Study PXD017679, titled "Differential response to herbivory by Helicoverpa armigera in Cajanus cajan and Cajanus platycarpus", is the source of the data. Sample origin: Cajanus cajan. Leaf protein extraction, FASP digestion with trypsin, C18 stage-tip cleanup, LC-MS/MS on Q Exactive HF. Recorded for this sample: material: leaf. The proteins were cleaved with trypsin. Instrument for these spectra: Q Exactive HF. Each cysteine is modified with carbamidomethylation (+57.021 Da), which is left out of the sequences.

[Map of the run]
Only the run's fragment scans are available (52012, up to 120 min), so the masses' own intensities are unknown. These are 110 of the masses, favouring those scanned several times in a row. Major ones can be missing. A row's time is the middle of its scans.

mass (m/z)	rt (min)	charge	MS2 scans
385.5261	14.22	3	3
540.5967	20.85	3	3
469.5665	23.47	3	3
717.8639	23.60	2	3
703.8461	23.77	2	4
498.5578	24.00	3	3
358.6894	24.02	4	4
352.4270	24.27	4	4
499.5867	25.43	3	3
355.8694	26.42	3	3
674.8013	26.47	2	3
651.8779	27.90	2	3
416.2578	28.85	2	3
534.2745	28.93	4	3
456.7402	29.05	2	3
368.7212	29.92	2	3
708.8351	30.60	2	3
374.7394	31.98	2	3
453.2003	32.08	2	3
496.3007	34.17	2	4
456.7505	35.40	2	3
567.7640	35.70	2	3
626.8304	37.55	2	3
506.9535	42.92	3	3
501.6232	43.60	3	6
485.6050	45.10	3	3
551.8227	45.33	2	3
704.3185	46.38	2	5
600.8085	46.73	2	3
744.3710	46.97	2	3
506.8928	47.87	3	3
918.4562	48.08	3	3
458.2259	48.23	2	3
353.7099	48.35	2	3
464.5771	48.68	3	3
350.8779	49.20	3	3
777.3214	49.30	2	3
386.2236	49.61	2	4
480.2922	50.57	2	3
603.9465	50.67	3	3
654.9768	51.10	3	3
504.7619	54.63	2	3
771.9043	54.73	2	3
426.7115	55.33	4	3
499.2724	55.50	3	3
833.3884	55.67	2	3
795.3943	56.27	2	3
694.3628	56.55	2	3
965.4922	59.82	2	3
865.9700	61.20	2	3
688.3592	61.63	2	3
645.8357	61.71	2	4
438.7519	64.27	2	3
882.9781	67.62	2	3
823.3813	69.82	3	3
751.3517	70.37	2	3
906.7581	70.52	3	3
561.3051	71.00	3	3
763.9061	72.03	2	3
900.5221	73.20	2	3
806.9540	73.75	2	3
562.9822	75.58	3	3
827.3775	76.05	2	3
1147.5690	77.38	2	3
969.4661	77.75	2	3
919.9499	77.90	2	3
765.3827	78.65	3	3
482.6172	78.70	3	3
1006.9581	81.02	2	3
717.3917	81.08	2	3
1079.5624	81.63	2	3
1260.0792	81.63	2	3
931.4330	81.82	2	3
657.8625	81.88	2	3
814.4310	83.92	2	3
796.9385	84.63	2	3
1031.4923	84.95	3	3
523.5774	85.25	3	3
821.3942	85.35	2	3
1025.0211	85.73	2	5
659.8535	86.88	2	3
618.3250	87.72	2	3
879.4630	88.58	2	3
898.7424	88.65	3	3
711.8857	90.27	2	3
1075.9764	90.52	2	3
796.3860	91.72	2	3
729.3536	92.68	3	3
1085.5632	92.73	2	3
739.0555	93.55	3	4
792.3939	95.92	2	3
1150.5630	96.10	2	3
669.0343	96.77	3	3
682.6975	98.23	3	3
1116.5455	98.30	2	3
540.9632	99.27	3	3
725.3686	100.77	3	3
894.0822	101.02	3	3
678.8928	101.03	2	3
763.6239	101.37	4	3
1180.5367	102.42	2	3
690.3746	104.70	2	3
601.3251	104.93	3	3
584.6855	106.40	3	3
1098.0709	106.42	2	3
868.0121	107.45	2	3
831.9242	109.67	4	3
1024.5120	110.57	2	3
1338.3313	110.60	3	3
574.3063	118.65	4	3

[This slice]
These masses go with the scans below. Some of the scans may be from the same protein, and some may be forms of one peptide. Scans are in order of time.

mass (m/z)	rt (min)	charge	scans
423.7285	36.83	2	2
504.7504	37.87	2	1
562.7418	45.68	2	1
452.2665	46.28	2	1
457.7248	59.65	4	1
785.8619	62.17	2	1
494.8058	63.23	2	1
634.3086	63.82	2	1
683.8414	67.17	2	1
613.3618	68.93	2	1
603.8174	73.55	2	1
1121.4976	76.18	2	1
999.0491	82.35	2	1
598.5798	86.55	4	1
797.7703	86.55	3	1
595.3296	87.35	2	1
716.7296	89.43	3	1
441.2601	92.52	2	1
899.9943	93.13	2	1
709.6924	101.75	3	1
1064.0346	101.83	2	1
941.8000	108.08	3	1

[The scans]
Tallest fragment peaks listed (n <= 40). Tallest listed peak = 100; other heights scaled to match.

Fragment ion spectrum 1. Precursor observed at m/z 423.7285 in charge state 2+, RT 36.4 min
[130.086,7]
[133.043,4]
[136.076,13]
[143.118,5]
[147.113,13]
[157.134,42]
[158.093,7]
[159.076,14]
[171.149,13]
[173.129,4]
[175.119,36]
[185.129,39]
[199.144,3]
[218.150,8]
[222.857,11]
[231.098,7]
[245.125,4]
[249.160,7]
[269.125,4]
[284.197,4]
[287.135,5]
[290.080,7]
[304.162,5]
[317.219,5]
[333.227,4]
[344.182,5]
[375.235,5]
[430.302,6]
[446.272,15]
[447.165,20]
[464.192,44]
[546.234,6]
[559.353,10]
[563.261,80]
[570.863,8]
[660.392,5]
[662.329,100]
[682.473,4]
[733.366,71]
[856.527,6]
Peptide call: LAVVCER - confident, 99%
Source protein: Porphobilinogen deaminase, chloroplastic (KK1_025388, A0A151SCZ0)
Peak annotations: immonium C(cam) (133.043), a2 (157.134), y1-NH3 (158.093), internal VV-CO (171.149), y1 (175.119), b2 (185.129), internal VV (199.144), b3 (284.197), y2-NH3 (287.135), internal CE (290.080), y2 (304.162), y3-NH3 (447.165), y3 (464.192), y4-NH3 (546.234), y4 (563.261), y5 (662.329), y6 (733.366)

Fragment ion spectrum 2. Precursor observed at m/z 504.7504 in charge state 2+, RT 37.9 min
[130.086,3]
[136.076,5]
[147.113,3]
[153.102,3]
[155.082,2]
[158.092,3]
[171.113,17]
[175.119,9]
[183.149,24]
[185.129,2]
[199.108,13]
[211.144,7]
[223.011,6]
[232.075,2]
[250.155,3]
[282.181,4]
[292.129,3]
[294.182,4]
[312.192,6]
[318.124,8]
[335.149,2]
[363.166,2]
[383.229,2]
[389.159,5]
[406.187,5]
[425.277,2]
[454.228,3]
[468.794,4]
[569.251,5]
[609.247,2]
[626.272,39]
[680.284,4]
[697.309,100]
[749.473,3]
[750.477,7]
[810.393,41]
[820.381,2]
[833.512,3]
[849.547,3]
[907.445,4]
Peptide call: TPIAGYACR - confident, 99%
Source protein: Porphobilinogen deaminase, chloroplastic (KK1_025388, A0A151SCZ0)
Peak annotations: immonium Y (136.076), y1-NH3 (158.092), a2 (171.113), y1 (175.119), internal PI-CO (183.149), internal IA (185.129), b2 (199.108), internal PI (211.144), internal AC (232.075), internal PIA (282.181), internal AGY (292.129), b3-H2O (294.182), b3 (312.192), y2-NH3 (318.124), y2 (335.149), internal AGYA (363.166), b4 (383.229), y3-NH3 (389.159), y3 (406.187), y8^2 (454.228), y4 (569.251), y5-NH3 (609.247), y5 (626.272), y6-NH3 (680.284), y6 (697.309), y7 (810.393), y8 (907.445)

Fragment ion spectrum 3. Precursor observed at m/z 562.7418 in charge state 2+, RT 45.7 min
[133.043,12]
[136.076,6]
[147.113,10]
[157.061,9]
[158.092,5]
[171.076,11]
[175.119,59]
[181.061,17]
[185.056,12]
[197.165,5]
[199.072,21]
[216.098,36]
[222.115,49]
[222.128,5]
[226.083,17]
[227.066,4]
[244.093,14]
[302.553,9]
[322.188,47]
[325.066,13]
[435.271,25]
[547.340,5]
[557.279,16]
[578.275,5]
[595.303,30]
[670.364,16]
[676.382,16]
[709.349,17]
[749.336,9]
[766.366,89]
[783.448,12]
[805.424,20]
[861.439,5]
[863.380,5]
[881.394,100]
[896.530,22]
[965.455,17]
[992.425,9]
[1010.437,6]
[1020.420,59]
Peptide call: NEDGNCLFR - confident, 99%
Source protein: Porphobilinogen deaminase, chloroplastic (KK1_025388, A0A151SCZ0)
Peak annotations: immonium C(cam) (133.043), y1-NH3 (158.092), y1 (175.119), a2 (216.098), b2-H2O (226.083), b2-NH3 (227.066), b2 (244.093), y2 (322.188), y3 (435.271), y4-NH3 (578.275), y4 (595.303), y5 (709.349), y6-NH3 (749.336), y6 (766.366), y7-H2O (863.380), y7 (881.394), y8-H2O (992.425), y8 (1010.437)

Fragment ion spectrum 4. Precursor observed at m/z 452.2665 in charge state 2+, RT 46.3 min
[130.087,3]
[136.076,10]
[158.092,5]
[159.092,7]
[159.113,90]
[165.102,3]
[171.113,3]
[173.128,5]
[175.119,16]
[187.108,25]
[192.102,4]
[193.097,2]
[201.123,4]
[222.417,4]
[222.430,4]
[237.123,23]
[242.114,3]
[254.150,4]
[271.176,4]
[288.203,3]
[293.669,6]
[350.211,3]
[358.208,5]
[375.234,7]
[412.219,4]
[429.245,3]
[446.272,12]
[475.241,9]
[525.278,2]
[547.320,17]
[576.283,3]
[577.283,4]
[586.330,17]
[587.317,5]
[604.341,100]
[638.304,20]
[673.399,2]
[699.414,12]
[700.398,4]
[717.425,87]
Peptide call: SVIGTASLR - confident, 99%
Source protein: Porphobilinogen deaminase, chloroplastic (KK1_025388, A0A151SCZ0)
Peak annotations: y1-NH3 (158.092), a2 (159.113), internal IG (171.113), internal SL-CO (173.128), y1 (175.119), b2 (187.108), internal SL (201.123), y2-NH3 (271.176), y2 (288.203), y6-H2O^2 (293.669), y7-H2O^2 (350.211), y3-NH3 (358.208), y3 (375.234), y4-NH3 (429.245), y4 (446.272), y5 (547.320), y6-H2O (586.330), y6-NH3 (587.317), y6 (604.341), y7-H2O (699.414), y7-NH3 (700.398), y7 (717.425)

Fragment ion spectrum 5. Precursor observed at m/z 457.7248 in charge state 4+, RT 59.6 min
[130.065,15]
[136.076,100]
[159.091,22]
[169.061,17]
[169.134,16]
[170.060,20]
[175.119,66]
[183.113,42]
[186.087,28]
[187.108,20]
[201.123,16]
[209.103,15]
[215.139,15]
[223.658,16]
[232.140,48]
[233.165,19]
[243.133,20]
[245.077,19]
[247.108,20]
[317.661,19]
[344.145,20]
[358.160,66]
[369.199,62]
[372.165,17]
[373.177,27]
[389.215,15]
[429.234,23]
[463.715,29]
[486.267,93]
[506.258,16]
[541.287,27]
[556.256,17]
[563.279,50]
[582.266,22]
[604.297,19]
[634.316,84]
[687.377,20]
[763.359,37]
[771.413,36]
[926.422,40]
Peptide call: IEDVFLGQYEAGHHGR - confident, 99%
Source protein: methionine S-methyltransferase (KK1_017818, A0A151T856)
Peak annotations: immonium Y (136.076), y1 (175.119), internal GQ (186.087), a2 (215.139), y2 (232.140), b2 (243.133), internal ED (245.077), y6^2 (317.661), internal EDV (344.145), b3 (358.160), y3 (369.199), y7-H2O^2 (373.177), y8^2 (463.715), y4 (506.258), y10^2 (556.256), y5 (563.279), b5 (604.297), y6 (634.316), y7 (763.359), y8 (926.422)

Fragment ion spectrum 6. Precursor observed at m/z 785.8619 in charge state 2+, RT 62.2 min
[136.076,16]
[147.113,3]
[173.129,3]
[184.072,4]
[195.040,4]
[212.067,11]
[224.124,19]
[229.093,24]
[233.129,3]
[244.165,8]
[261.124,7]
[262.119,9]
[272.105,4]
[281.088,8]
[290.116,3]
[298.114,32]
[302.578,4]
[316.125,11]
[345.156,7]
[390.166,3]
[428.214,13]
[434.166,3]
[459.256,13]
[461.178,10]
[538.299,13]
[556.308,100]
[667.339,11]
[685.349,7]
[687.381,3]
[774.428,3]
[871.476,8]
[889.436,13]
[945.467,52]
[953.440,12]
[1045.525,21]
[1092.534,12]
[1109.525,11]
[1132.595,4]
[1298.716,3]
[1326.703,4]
Peptide call: NNSYFPYEPPAGSK - confident, 99%
Source protein: methionine S-methyltransferase (KK1_017818, A0A151T856)
Peak annotations: immonium Y (136.076), y1 (147.113), b2-NH3 (212.067), b2 (229.093), internal PY-CO (233.129), internal PY (261.124), b3-H2O (298.114), b3 (316.125), internal PYE (390.166), y5 (459.256), b4-H2O (461.178), y6-H2O (538.299), y6 (556.308), y7-H2O (667.339), y7 (685.349), y9 (945.467), y10 (1092.534)

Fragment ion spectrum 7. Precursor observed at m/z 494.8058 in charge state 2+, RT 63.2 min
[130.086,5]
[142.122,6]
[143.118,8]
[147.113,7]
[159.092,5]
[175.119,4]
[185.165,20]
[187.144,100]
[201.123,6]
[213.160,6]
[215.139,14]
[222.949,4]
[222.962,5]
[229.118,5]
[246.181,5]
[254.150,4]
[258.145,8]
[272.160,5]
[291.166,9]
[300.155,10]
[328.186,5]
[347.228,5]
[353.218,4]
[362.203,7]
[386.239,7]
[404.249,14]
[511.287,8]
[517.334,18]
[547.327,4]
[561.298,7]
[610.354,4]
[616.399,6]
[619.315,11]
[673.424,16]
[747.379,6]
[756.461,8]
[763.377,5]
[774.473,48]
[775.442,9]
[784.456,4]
Peptide call: TLTGVLGTVK - confident, 99%
Source protein: methionine S-methyltransferase (KK1_017818, A0A151T856)
Peak annotations: y1-NH3 (130.086), y1 (147.113), internal VL-CO (185.165), a2 (187.144), internal TV (201.123), internal VL (213.160), b2 (215.139), y2 (246.181), internal LTG-H2O (254.150), internal TGV (258.145), internal LTG (272.160), y3 (347.228), y4-H2O (386.239), y4 (404.249), y5 (517.334), y6 (616.399), y7 (673.424), y8-H2O (756.461), y8 (774.473)

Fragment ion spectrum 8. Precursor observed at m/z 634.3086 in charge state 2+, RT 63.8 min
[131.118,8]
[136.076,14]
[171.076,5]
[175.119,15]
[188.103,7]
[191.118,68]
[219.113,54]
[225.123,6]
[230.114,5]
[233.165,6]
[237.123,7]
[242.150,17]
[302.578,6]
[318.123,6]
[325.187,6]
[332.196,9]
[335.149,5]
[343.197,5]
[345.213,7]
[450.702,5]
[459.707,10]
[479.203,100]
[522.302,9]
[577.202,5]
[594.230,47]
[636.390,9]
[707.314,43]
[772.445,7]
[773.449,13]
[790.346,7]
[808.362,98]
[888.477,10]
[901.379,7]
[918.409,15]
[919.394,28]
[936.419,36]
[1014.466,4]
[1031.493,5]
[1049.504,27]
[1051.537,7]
Peptide call: AFLQTLDGSCR - confident, 99%
Source protein: Porphobilinogen deaminase, chloroplastic (KK1_025388, A0A151SCZ0)
Peak annotations: y1 (175.119), a2 (191.118), b2 (219.113), internal QT (230.114), internal LQ (242.150), y2-NH3 (318.123), internal LQT-H2O (325.187), b3 (332.196), y2 (335.149), internal LQT (343.197), y8-H2O^2 (459.707), y4 (479.203), y5-NH3 (577.202), y5 (594.230), y6 (707.314), y7-H2O (790.346), y7 (808.362), y8-H2O (918.409), y8-NH3 (919.394), y8 (936.419), y9-H2O (1031.493), y9 (1049.504)

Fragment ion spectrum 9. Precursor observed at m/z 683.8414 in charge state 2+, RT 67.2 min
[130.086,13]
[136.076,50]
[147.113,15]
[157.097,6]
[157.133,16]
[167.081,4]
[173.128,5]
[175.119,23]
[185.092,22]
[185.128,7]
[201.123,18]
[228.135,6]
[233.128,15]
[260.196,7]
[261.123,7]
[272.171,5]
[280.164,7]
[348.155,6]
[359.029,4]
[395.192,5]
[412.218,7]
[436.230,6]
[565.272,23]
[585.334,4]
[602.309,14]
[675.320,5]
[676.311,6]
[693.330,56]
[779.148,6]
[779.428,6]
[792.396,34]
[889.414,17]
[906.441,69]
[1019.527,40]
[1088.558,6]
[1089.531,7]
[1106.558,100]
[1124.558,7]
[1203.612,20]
Peptide call: YPSLNVQENFR - confident, 99%
Source protein: Porphobilinogen deaminase, chloroplastic (KK1_025388, A0A151SCZ0)
Peak annotations: immonium Y (136.076), internal PS-CO (157.097), internal PS-H2O (167.081), internal SL-CO (173.128), y1 (175.119), internal PS (185.092), internal SL (201.123), internal LN (228.135), a2 (233.128), b2 (261.123), b3 (348.155), internal PSLN (412.218), y3 (436.230), y4 (565.272), y10^2 (602.309), y5 (693.330), y6 (792.396), y7-NH3 (889.414), y7 (906.441), y8 (1019.527), y9-NH3 (1089.531), y9 (1106.558), y10 (1203.612)

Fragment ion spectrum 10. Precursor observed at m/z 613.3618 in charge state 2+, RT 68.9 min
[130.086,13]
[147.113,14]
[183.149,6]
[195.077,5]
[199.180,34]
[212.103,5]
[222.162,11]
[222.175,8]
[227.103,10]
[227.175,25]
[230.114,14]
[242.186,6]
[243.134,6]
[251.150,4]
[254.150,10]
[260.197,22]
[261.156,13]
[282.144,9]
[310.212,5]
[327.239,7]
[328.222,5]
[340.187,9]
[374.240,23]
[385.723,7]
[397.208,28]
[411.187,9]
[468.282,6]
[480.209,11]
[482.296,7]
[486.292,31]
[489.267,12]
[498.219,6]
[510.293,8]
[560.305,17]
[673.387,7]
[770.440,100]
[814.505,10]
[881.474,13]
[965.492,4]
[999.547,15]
Peptide call: ILTQPLADIGGK - confident, 99%
Source protein: Porphobilinogen deaminase, chloroplastic (KK1_025388, A0A151SCZ0)
Peak annotations: y1-NH3 (130.086), y1 (147.113), a2 (199.180), internal TQ-H2O (212.103), b2 (227.175), internal TQ (230.114), y3 (261.156), b3-H2O (310.212), b3 (328.222), y4 (374.240), y8^2 (385.723), internal PLAD (397.208), y5 (489.267), internal PLADI (510.293), y6 (560.305), y7 (673.387), y8 (770.440), y9-NH3 (881.474), y10 (999.547)

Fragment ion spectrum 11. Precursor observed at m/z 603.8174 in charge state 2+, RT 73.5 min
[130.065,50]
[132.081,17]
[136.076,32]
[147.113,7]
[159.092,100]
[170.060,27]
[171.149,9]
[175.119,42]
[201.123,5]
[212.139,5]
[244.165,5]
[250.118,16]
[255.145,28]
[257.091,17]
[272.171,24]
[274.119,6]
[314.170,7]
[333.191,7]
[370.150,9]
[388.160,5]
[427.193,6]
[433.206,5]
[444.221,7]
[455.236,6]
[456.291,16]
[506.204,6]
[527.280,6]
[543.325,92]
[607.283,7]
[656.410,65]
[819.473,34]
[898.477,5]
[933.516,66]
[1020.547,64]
Peptide call: WSNYISALPR - confident, 99%
Source protein: SET domain-containing protein (KK1_026474, A0A151SA68)
Peak annotations: immonium Y (136.076), immonium W (159.092), y1 (175.119), internal IS (201.123), y2-NH3 (255.145), y2 (272.171), b2 (274.119), b3-H2O (370.150), b3 (388.160), y4 (456.291), y5 (543.325), y6 (656.410), y7 (819.473), y8 (933.516), y9 (1020.547)

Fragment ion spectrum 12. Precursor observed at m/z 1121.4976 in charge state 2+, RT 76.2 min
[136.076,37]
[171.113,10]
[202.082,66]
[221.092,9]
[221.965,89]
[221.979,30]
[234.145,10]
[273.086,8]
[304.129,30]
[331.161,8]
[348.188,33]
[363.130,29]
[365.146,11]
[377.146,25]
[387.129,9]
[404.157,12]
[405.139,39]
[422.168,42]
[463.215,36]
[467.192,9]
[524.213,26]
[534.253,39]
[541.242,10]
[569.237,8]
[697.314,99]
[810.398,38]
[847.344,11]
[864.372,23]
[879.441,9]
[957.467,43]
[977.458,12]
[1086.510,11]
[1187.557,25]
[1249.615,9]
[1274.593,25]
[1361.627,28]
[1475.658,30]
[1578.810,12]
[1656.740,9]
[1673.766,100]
Peptide call: SNYGFPTNSSTEFIYADNSK - confident, 99%
Source protein: methionine S-methyltransferase (KK1_017818, A0A151T856)
Peak annotations: immonium Y (136.076), b2 (202.082), internal YG (221.092), y2 (234.145), y3-NH3 (331.161), y3 (348.188), b3 (365.146), b4-H2O (404.157), b4-NH3 (405.139), b4 (422.168), y4 (463.215), y5 (534.253), a5 (541.242), b5 (569.237), y6 (697.314), y7 (810.398), y8 (957.467), y9 (1086.510), y10 (1187.557), y11 (1274.593), y12 (1361.627), y13 (1475.658), y15-NH3 (1656.740), y15 (1673.766)

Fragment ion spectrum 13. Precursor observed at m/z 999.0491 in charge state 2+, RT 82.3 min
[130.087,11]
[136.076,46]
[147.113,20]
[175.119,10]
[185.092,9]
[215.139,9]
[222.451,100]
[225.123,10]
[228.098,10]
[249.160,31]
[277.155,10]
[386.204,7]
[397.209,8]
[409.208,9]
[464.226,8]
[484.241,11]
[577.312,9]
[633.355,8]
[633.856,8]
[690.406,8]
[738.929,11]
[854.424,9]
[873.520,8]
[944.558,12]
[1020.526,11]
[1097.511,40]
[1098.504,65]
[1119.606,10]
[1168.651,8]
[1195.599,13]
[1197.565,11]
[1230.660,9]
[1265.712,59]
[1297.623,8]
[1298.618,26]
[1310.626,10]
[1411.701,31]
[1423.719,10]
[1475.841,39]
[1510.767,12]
Peptide call: YLSGTPLPSHAAIICGLVK - probable, 90%
Source protein: methionine S-methyltransferase (KK1_017818, A0A151T856)
Peak annotations: y1-NH3 (130.087), immonium Y (136.076), y1 (147.113), a2 (249.160), b2 (277.155), internal PSHAA (464.226), internal PSHAAI (577.312), y12^2 (633.355), y12^2 iso1 (633.856), y8 (873.520), y9 (944.558), y11 (1168.651), b12 (1195.599), y12 (1265.712), y14 (1475.841)
Another precursor seems to contribute: ELTTEIDNNIEQISSYK (2+), giving y3 (397.209), y4 (484.241), y7 (854.424), y11 (1310.626)

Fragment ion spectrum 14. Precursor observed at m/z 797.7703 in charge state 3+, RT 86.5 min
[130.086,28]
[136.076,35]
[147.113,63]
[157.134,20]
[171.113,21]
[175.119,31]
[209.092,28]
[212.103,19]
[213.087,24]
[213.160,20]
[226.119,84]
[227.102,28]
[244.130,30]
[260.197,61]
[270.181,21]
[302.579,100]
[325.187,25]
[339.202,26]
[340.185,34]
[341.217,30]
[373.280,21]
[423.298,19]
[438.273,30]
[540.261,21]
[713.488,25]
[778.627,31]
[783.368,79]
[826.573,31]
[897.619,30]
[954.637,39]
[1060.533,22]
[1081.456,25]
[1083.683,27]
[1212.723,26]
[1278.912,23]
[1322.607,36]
Peptide call: DKLMASHPDLAEEGAIQIVIIK - confident, 99%
Source protein: Porphobilinogen deaminase, chloroplastic (KK1_025388, A0A151SCZ0)
Peak annotations: y1-NH3 (130.086), y1 (147.113), internal PD (213.087), internal IV (213.160), b2-H2O (226.119), b2-NH3 (227.102), b2 (244.130), y2 (260.197), b3-H2O (339.202), b3-NH3 (340.185), internal QIV (341.217), y3 (373.280), y6 (713.488), b7 (783.368), y7 (826.573), y8 (897.619), y9 (954.637), y10 (1083.683), y11 (1212.723)

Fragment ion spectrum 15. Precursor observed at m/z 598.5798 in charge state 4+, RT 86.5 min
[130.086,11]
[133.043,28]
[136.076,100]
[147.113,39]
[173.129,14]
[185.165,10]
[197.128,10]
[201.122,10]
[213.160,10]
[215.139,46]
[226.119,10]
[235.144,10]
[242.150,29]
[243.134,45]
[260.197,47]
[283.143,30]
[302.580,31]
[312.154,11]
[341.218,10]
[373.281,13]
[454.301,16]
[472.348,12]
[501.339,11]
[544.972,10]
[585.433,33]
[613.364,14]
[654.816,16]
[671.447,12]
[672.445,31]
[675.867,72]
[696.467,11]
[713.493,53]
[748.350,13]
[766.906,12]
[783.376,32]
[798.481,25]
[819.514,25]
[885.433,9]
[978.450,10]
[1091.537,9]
The same neutral mass as scan 14, at another charge and at about the same time. Shared peaks include that scan's b7, y1, y2, y3 and y6.
Peptide call: DKLMASHPDLAEEGAIQIVIIK - probable, 90%
Source protein: Porphobilinogen deaminase, chloroplastic (KK1_025388, A0A151SCZ0)
Peak annotations: y1-NH3 (130.086), y1 (147.113), b2-H2O (226.119), internal GAI (242.150), y2 (260.197), internal QIV (341.218), y3 (373.281), internal IQIV (454.301), y4 (472.348), y5 (585.433), b12^2 (654.816), y6-NH3 (696.467), y6 (713.493), b7 (783.376)

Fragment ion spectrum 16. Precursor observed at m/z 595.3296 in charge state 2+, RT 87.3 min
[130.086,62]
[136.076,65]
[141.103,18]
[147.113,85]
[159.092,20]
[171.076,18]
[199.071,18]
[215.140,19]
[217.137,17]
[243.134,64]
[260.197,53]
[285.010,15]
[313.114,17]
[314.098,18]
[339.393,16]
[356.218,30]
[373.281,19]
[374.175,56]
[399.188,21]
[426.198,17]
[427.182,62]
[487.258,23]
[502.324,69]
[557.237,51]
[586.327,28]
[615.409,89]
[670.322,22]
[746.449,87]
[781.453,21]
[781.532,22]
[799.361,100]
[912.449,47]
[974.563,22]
Peptide call: QSDLMIELIK - confident, 99%
Source protein: methionine S-methyltransferase (KK1_017818, A0A151T856)
Peak annotations: y1-NH3 (130.086), y1 (147.113), b2-NH3 (199.071), internal IE-CO (215.140), internal IE (243.134), y2 (260.197), b3-H2O (313.114), b3-NH3 (314.098), internal IEL (356.218), y3 (373.281), internal MIE (374.175), b4-H2O (426.198), b4-NH3 (427.182), internal LMIE (487.258), y4 (502.324), b5-H2O (557.237), p-H2O^2 (586.327), y5 (615.409), b6-H2O (670.322), y6 (746.449), b7-H2O (799.361), b8-H2O (912.449), y8 (974.563)

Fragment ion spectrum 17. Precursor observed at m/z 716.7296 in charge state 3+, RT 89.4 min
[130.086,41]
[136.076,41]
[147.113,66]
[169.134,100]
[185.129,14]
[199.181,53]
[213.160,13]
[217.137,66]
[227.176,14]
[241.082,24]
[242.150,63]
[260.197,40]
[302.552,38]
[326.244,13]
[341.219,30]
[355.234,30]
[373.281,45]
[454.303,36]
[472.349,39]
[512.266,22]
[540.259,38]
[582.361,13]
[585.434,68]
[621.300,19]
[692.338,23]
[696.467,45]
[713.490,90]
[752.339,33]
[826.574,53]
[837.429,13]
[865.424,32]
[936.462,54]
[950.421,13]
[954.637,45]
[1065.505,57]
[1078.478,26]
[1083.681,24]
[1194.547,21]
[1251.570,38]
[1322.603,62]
Against scan 14, the neutral mass is about 243.12 Da lighter. The peaks in common include scan 14's y1, y2, y3, y6, y7, y9 and y10. Moved by the same mass: that scan's b7 to 540.259 (b5 here).
Peptide call: LMASHPDLAEEGAIQIVIIK - confident, 98%
Source protein: Porphobilinogen deaminase, chloroplastic (KK1_025388, A0A151SCZ0)
Peak annotations: y1-NH3 (130.086), y1 (147.113), internal LA (185.129), internal II-CO (199.181), internal IV (213.160), a2 (217.137), internal II (227.176), internal IQ (242.150), y2 (260.197), internal IVI (326.244), internal QIV (341.219), internal IQI (355.234), y3 (373.281), internal IQIV (454.303), y4 (472.349), a5 (512.266), b5 (540.259), y5 (585.434), y6-NH3 (696.467), y6 (713.490), b7 (752.339), y7 (826.574), a8 (837.429), b8 (865.424), b9 (936.462), y9 (954.637), b10 (1065.505), y10 (1083.681), b11 (1194.547), b12 (1251.570), b13 (1322.603)

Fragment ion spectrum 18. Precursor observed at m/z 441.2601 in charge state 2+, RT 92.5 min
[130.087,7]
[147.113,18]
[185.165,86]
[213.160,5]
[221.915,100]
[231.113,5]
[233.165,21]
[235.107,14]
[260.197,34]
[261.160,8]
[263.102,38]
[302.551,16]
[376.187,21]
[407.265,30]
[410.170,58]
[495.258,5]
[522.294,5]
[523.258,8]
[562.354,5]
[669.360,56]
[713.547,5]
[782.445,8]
Peptide call: VIFDFLK - confident, 99%
Source protein: methionine S-methyltransferase (KK1_017818, A0A151T856)
Peak annotations: y1-NH3 (130.087), y1 (147.113), a2 (185.165), b2 (213.160), internal IF-CO (233.165), internal FD-CO (235.107), y2 (260.197), internal IF (261.160), internal FD (263.102), internal IFD (376.187), y3 (407.265), internal FDF (410.170), y4 (522.294), internal IFDF (523.258), y5 (669.360), y6 (782.445)

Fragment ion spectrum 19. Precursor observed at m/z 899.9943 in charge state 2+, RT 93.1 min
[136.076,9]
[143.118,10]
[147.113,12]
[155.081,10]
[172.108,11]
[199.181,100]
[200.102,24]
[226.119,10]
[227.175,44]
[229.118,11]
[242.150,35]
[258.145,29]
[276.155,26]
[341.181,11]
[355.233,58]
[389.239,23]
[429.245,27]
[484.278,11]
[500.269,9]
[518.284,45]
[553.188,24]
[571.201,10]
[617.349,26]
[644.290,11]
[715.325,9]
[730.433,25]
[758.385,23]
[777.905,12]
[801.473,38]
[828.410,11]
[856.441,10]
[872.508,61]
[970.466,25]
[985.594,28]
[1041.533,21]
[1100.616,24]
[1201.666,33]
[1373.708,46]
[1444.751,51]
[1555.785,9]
Peptide call: IIQAGDTDIAALVEIEK - confident, 99%
Source protein: methionine S-methyltransferase (KK1_017818, A0A151T856)
Peak annotations: y1 (147.113), internal QA-CO (172.108), a2 (199.181), internal QA (200.102), b2 (227.175), internal DI (229.118), internal IQ (242.150), y2-H2O (258.145), y2 (276.155), b3 (355.233), y3 (389.239), y4-H2O (500.269), y4 (518.284), y5 (617.349), y6 (730.433), y15-H2O^2 (777.905), y7 (801.473), y8 (872.508), y9 (985.594), y10 (1100.616), y11 (1201.666), y13 (1373.708), y14 (1444.751), y15-NH3 (1555.785)

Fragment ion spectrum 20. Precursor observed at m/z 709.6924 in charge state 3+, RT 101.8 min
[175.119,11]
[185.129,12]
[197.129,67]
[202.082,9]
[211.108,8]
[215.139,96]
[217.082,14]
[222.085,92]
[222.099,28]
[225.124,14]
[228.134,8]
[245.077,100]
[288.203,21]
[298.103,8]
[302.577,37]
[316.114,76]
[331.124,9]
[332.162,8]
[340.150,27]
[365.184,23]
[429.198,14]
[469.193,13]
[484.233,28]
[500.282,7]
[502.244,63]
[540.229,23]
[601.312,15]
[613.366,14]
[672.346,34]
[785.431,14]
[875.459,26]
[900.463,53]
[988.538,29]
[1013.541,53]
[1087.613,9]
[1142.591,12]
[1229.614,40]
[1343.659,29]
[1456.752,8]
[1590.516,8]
Peptide call: EIDEALLNSEIDIAVHSMK - confident, 99%
Source protein: Porphobilinogen deaminase, chloroplastic (KK1_025388, A0A151SCZ0)
Peak annotations: internal AL (185.129), internal NS (202.082), a2 (215.139), internal SE (217.082), b2-H2O (225.124), internal LN (228.134), internal DE (245.077), internal DEA-H2O (298.103), internal DEA (316.114), internal NSE (331.124), b3-H2O (340.150), y3 (365.184), internal IDEA (429.198), b4-H2O (469.193), y4-H2O (484.233), y4 (502.244), b5-H2O (540.229), y5 (601.312), y6 (672.346), y7 (785.431), y8 (900.463), y9 (1013.541), y10 (1142.591), y11 (1229.614), y12 (1343.659), y13 (1456.752)

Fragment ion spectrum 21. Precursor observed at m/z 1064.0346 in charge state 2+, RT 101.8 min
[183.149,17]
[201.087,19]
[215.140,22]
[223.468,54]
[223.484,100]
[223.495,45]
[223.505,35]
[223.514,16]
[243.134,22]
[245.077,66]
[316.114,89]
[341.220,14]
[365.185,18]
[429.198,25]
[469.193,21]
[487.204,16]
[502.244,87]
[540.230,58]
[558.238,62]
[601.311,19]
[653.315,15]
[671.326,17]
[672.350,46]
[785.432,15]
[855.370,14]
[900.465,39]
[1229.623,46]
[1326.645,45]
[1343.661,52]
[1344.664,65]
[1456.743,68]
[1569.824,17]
Same neutral mass as scan 20, in a different charge state and at about the same time. The peaks in common include scan 20's y4, y5, y6, y7, y8, y11, y12 and y13.
Peptide call: EIDEALLNSEIDIAVHSMK - confident, 99%
Source protein: Porphobilinogen deaminase, chloroplastic (KK1_025388, A0A151SCZ0)
Peak annotations: internal EA (201.087), a2 (215.140), b2 (243.134), internal DE (245.077), internal DEA (316.114), internal LLN (341.220), y3 (365.185), internal IDEA (429.198), b4-H2O (469.193), b4 (487.204), y4 (502.244), b5-H2O (540.230), b5 (558.238), y5 (601.311), b6-H2O (653.315), b6 (671.326), y6 (672.350), y7 (785.432), y8 (900.465), y11 (1229.623), y12-NH3 (1326.645), y12 (1343.661), y12 iso1 (1344.664), y13 (1456.743), y14 (1569.824)

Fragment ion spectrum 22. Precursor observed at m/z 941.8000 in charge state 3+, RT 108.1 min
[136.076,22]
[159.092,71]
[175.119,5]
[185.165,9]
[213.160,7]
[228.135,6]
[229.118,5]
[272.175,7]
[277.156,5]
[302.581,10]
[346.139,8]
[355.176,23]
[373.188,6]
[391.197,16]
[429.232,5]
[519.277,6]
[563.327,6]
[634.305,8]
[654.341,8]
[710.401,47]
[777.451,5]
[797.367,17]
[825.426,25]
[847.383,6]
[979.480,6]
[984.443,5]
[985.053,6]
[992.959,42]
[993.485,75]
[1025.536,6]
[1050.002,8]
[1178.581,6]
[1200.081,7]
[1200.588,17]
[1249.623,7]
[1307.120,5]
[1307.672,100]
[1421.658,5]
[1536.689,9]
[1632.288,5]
Peptide call: VSWINLYLNALDENGQPVYDDEKK - probable, 90%
Source protein: methionine S-methyltransferase (KK1_017818, A0A151T856)
Peak annotations: immonium Y (136.076), immonium W (159.092), b3-H2O (355.176), b3 (373.188), internal NLY (391.197), y4 (519.277), y5 (634.305), y6 (797.367), y8 (993.485), y10 (1178.581), y12 (1421.658), y13 (1536.689)

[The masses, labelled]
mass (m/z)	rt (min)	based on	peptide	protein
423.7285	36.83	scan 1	LAVVCER	Porphobilinogen deaminase, chloroplastic (A0A151SCZ0)
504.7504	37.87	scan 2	TPIAGYACR	Porphobilinogen deaminase, chloroplastic (A0A151SCZ0)
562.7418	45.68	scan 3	NEDGNCLFR	Porphobilinogen deaminase, chloroplastic (A0A151SCZ0)
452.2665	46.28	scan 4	SVIGTASLR	Porphobilinogen deaminase, chloroplastic (A0A151SCZ0)
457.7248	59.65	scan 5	IEDVFLGQYEAGHHGR	methionine S-methyltransferase (A0A151T856)
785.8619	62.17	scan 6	NNSYFPYEPPAGSK	methionine S-methyltransferase (A0A151T856)
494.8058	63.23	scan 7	TLTGVLGTVK	methionine S-methyltransferase (A0A151T856)
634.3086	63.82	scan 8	AFLQTLDGSCR	Porphobilinogen deaminase, chloroplastic (A0A151SCZ0)
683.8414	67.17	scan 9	YPSLNVQENFR	Porphobilinogen deaminase, chloroplastic (A0A151SCZ0)
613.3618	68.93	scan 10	ILTQPLADIGGK	Porphobilinogen deaminase, chloroplastic (A0A151SCZ0)
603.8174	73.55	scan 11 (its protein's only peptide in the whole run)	WSNYISALPR	SET domain-containing protein (A0A151SA68) (rests on one peptide)
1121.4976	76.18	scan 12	SNYGFPTNSSTEFIYADNSK	methionine S-methyltransferase (A0A151T856)
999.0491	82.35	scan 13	YLSGTPLPSHAAIICGLVK	methionine S-methyltransferase (A0A151T856)
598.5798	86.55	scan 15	DKLMASHPDLAEEGAIQIVIIK	Porphobilinogen deaminase, chloroplastic (A0A151SCZ0)
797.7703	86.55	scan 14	DKLMASHPDLAEEGAIQIVIIK	Porphobilinogen deaminase, chloroplastic (A0A151SCZ0)
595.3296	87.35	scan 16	QSDLMIELIK	methionine S-methyltransferase (A0A151T856)
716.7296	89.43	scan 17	LMASHPDLAEEGAIQIVIIK	Porphobilinogen deaminase, chloroplastic (A0A151SCZ0)
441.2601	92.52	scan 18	VIFDFLK	methionine S-methyltransferase (A0A151T856)
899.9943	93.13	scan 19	IIQAGDTDIAALVEIEK	methionine S-methyltransferase (A0A151T856)
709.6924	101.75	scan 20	EIDEALLNSEIDIAVHSMK	Porphobilinogen deaminase, chloroplastic (A0A151SCZ0)
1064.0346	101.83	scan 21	EIDEALLNSEIDIAVHSMK	Porphobilinogen deaminase, chloroplastic (A0A151SCZ0)
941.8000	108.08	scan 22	VSWINLYLNALDENGQPVYDDEKK	methionine S-methyltransferase (A0A151T856)

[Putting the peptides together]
- Scans 1, 2, 3, 4, 8, 9, 10, 14, 15, 17, 20 and 21: 10 peptides of Porphobilinogen deaminase, chloroplastic (KK1_025388, A0A151SCZ0). These scans cover residues 68-89, 95-106, 112-130, 170-178, 187-197 and 274-309 of its 356 residues.
- Scans 5, 6, 7, 12, 13, 16, 18, 19 and 22: 9 peptides of methionine S-methyltransferase (KK1_017818, A0A151T856). These scans cover residues 68-83, 156-179, 305-321, 373-379, 415-428, 512-521, 579-597, 742-761 and 816-825 of its 1089 residues.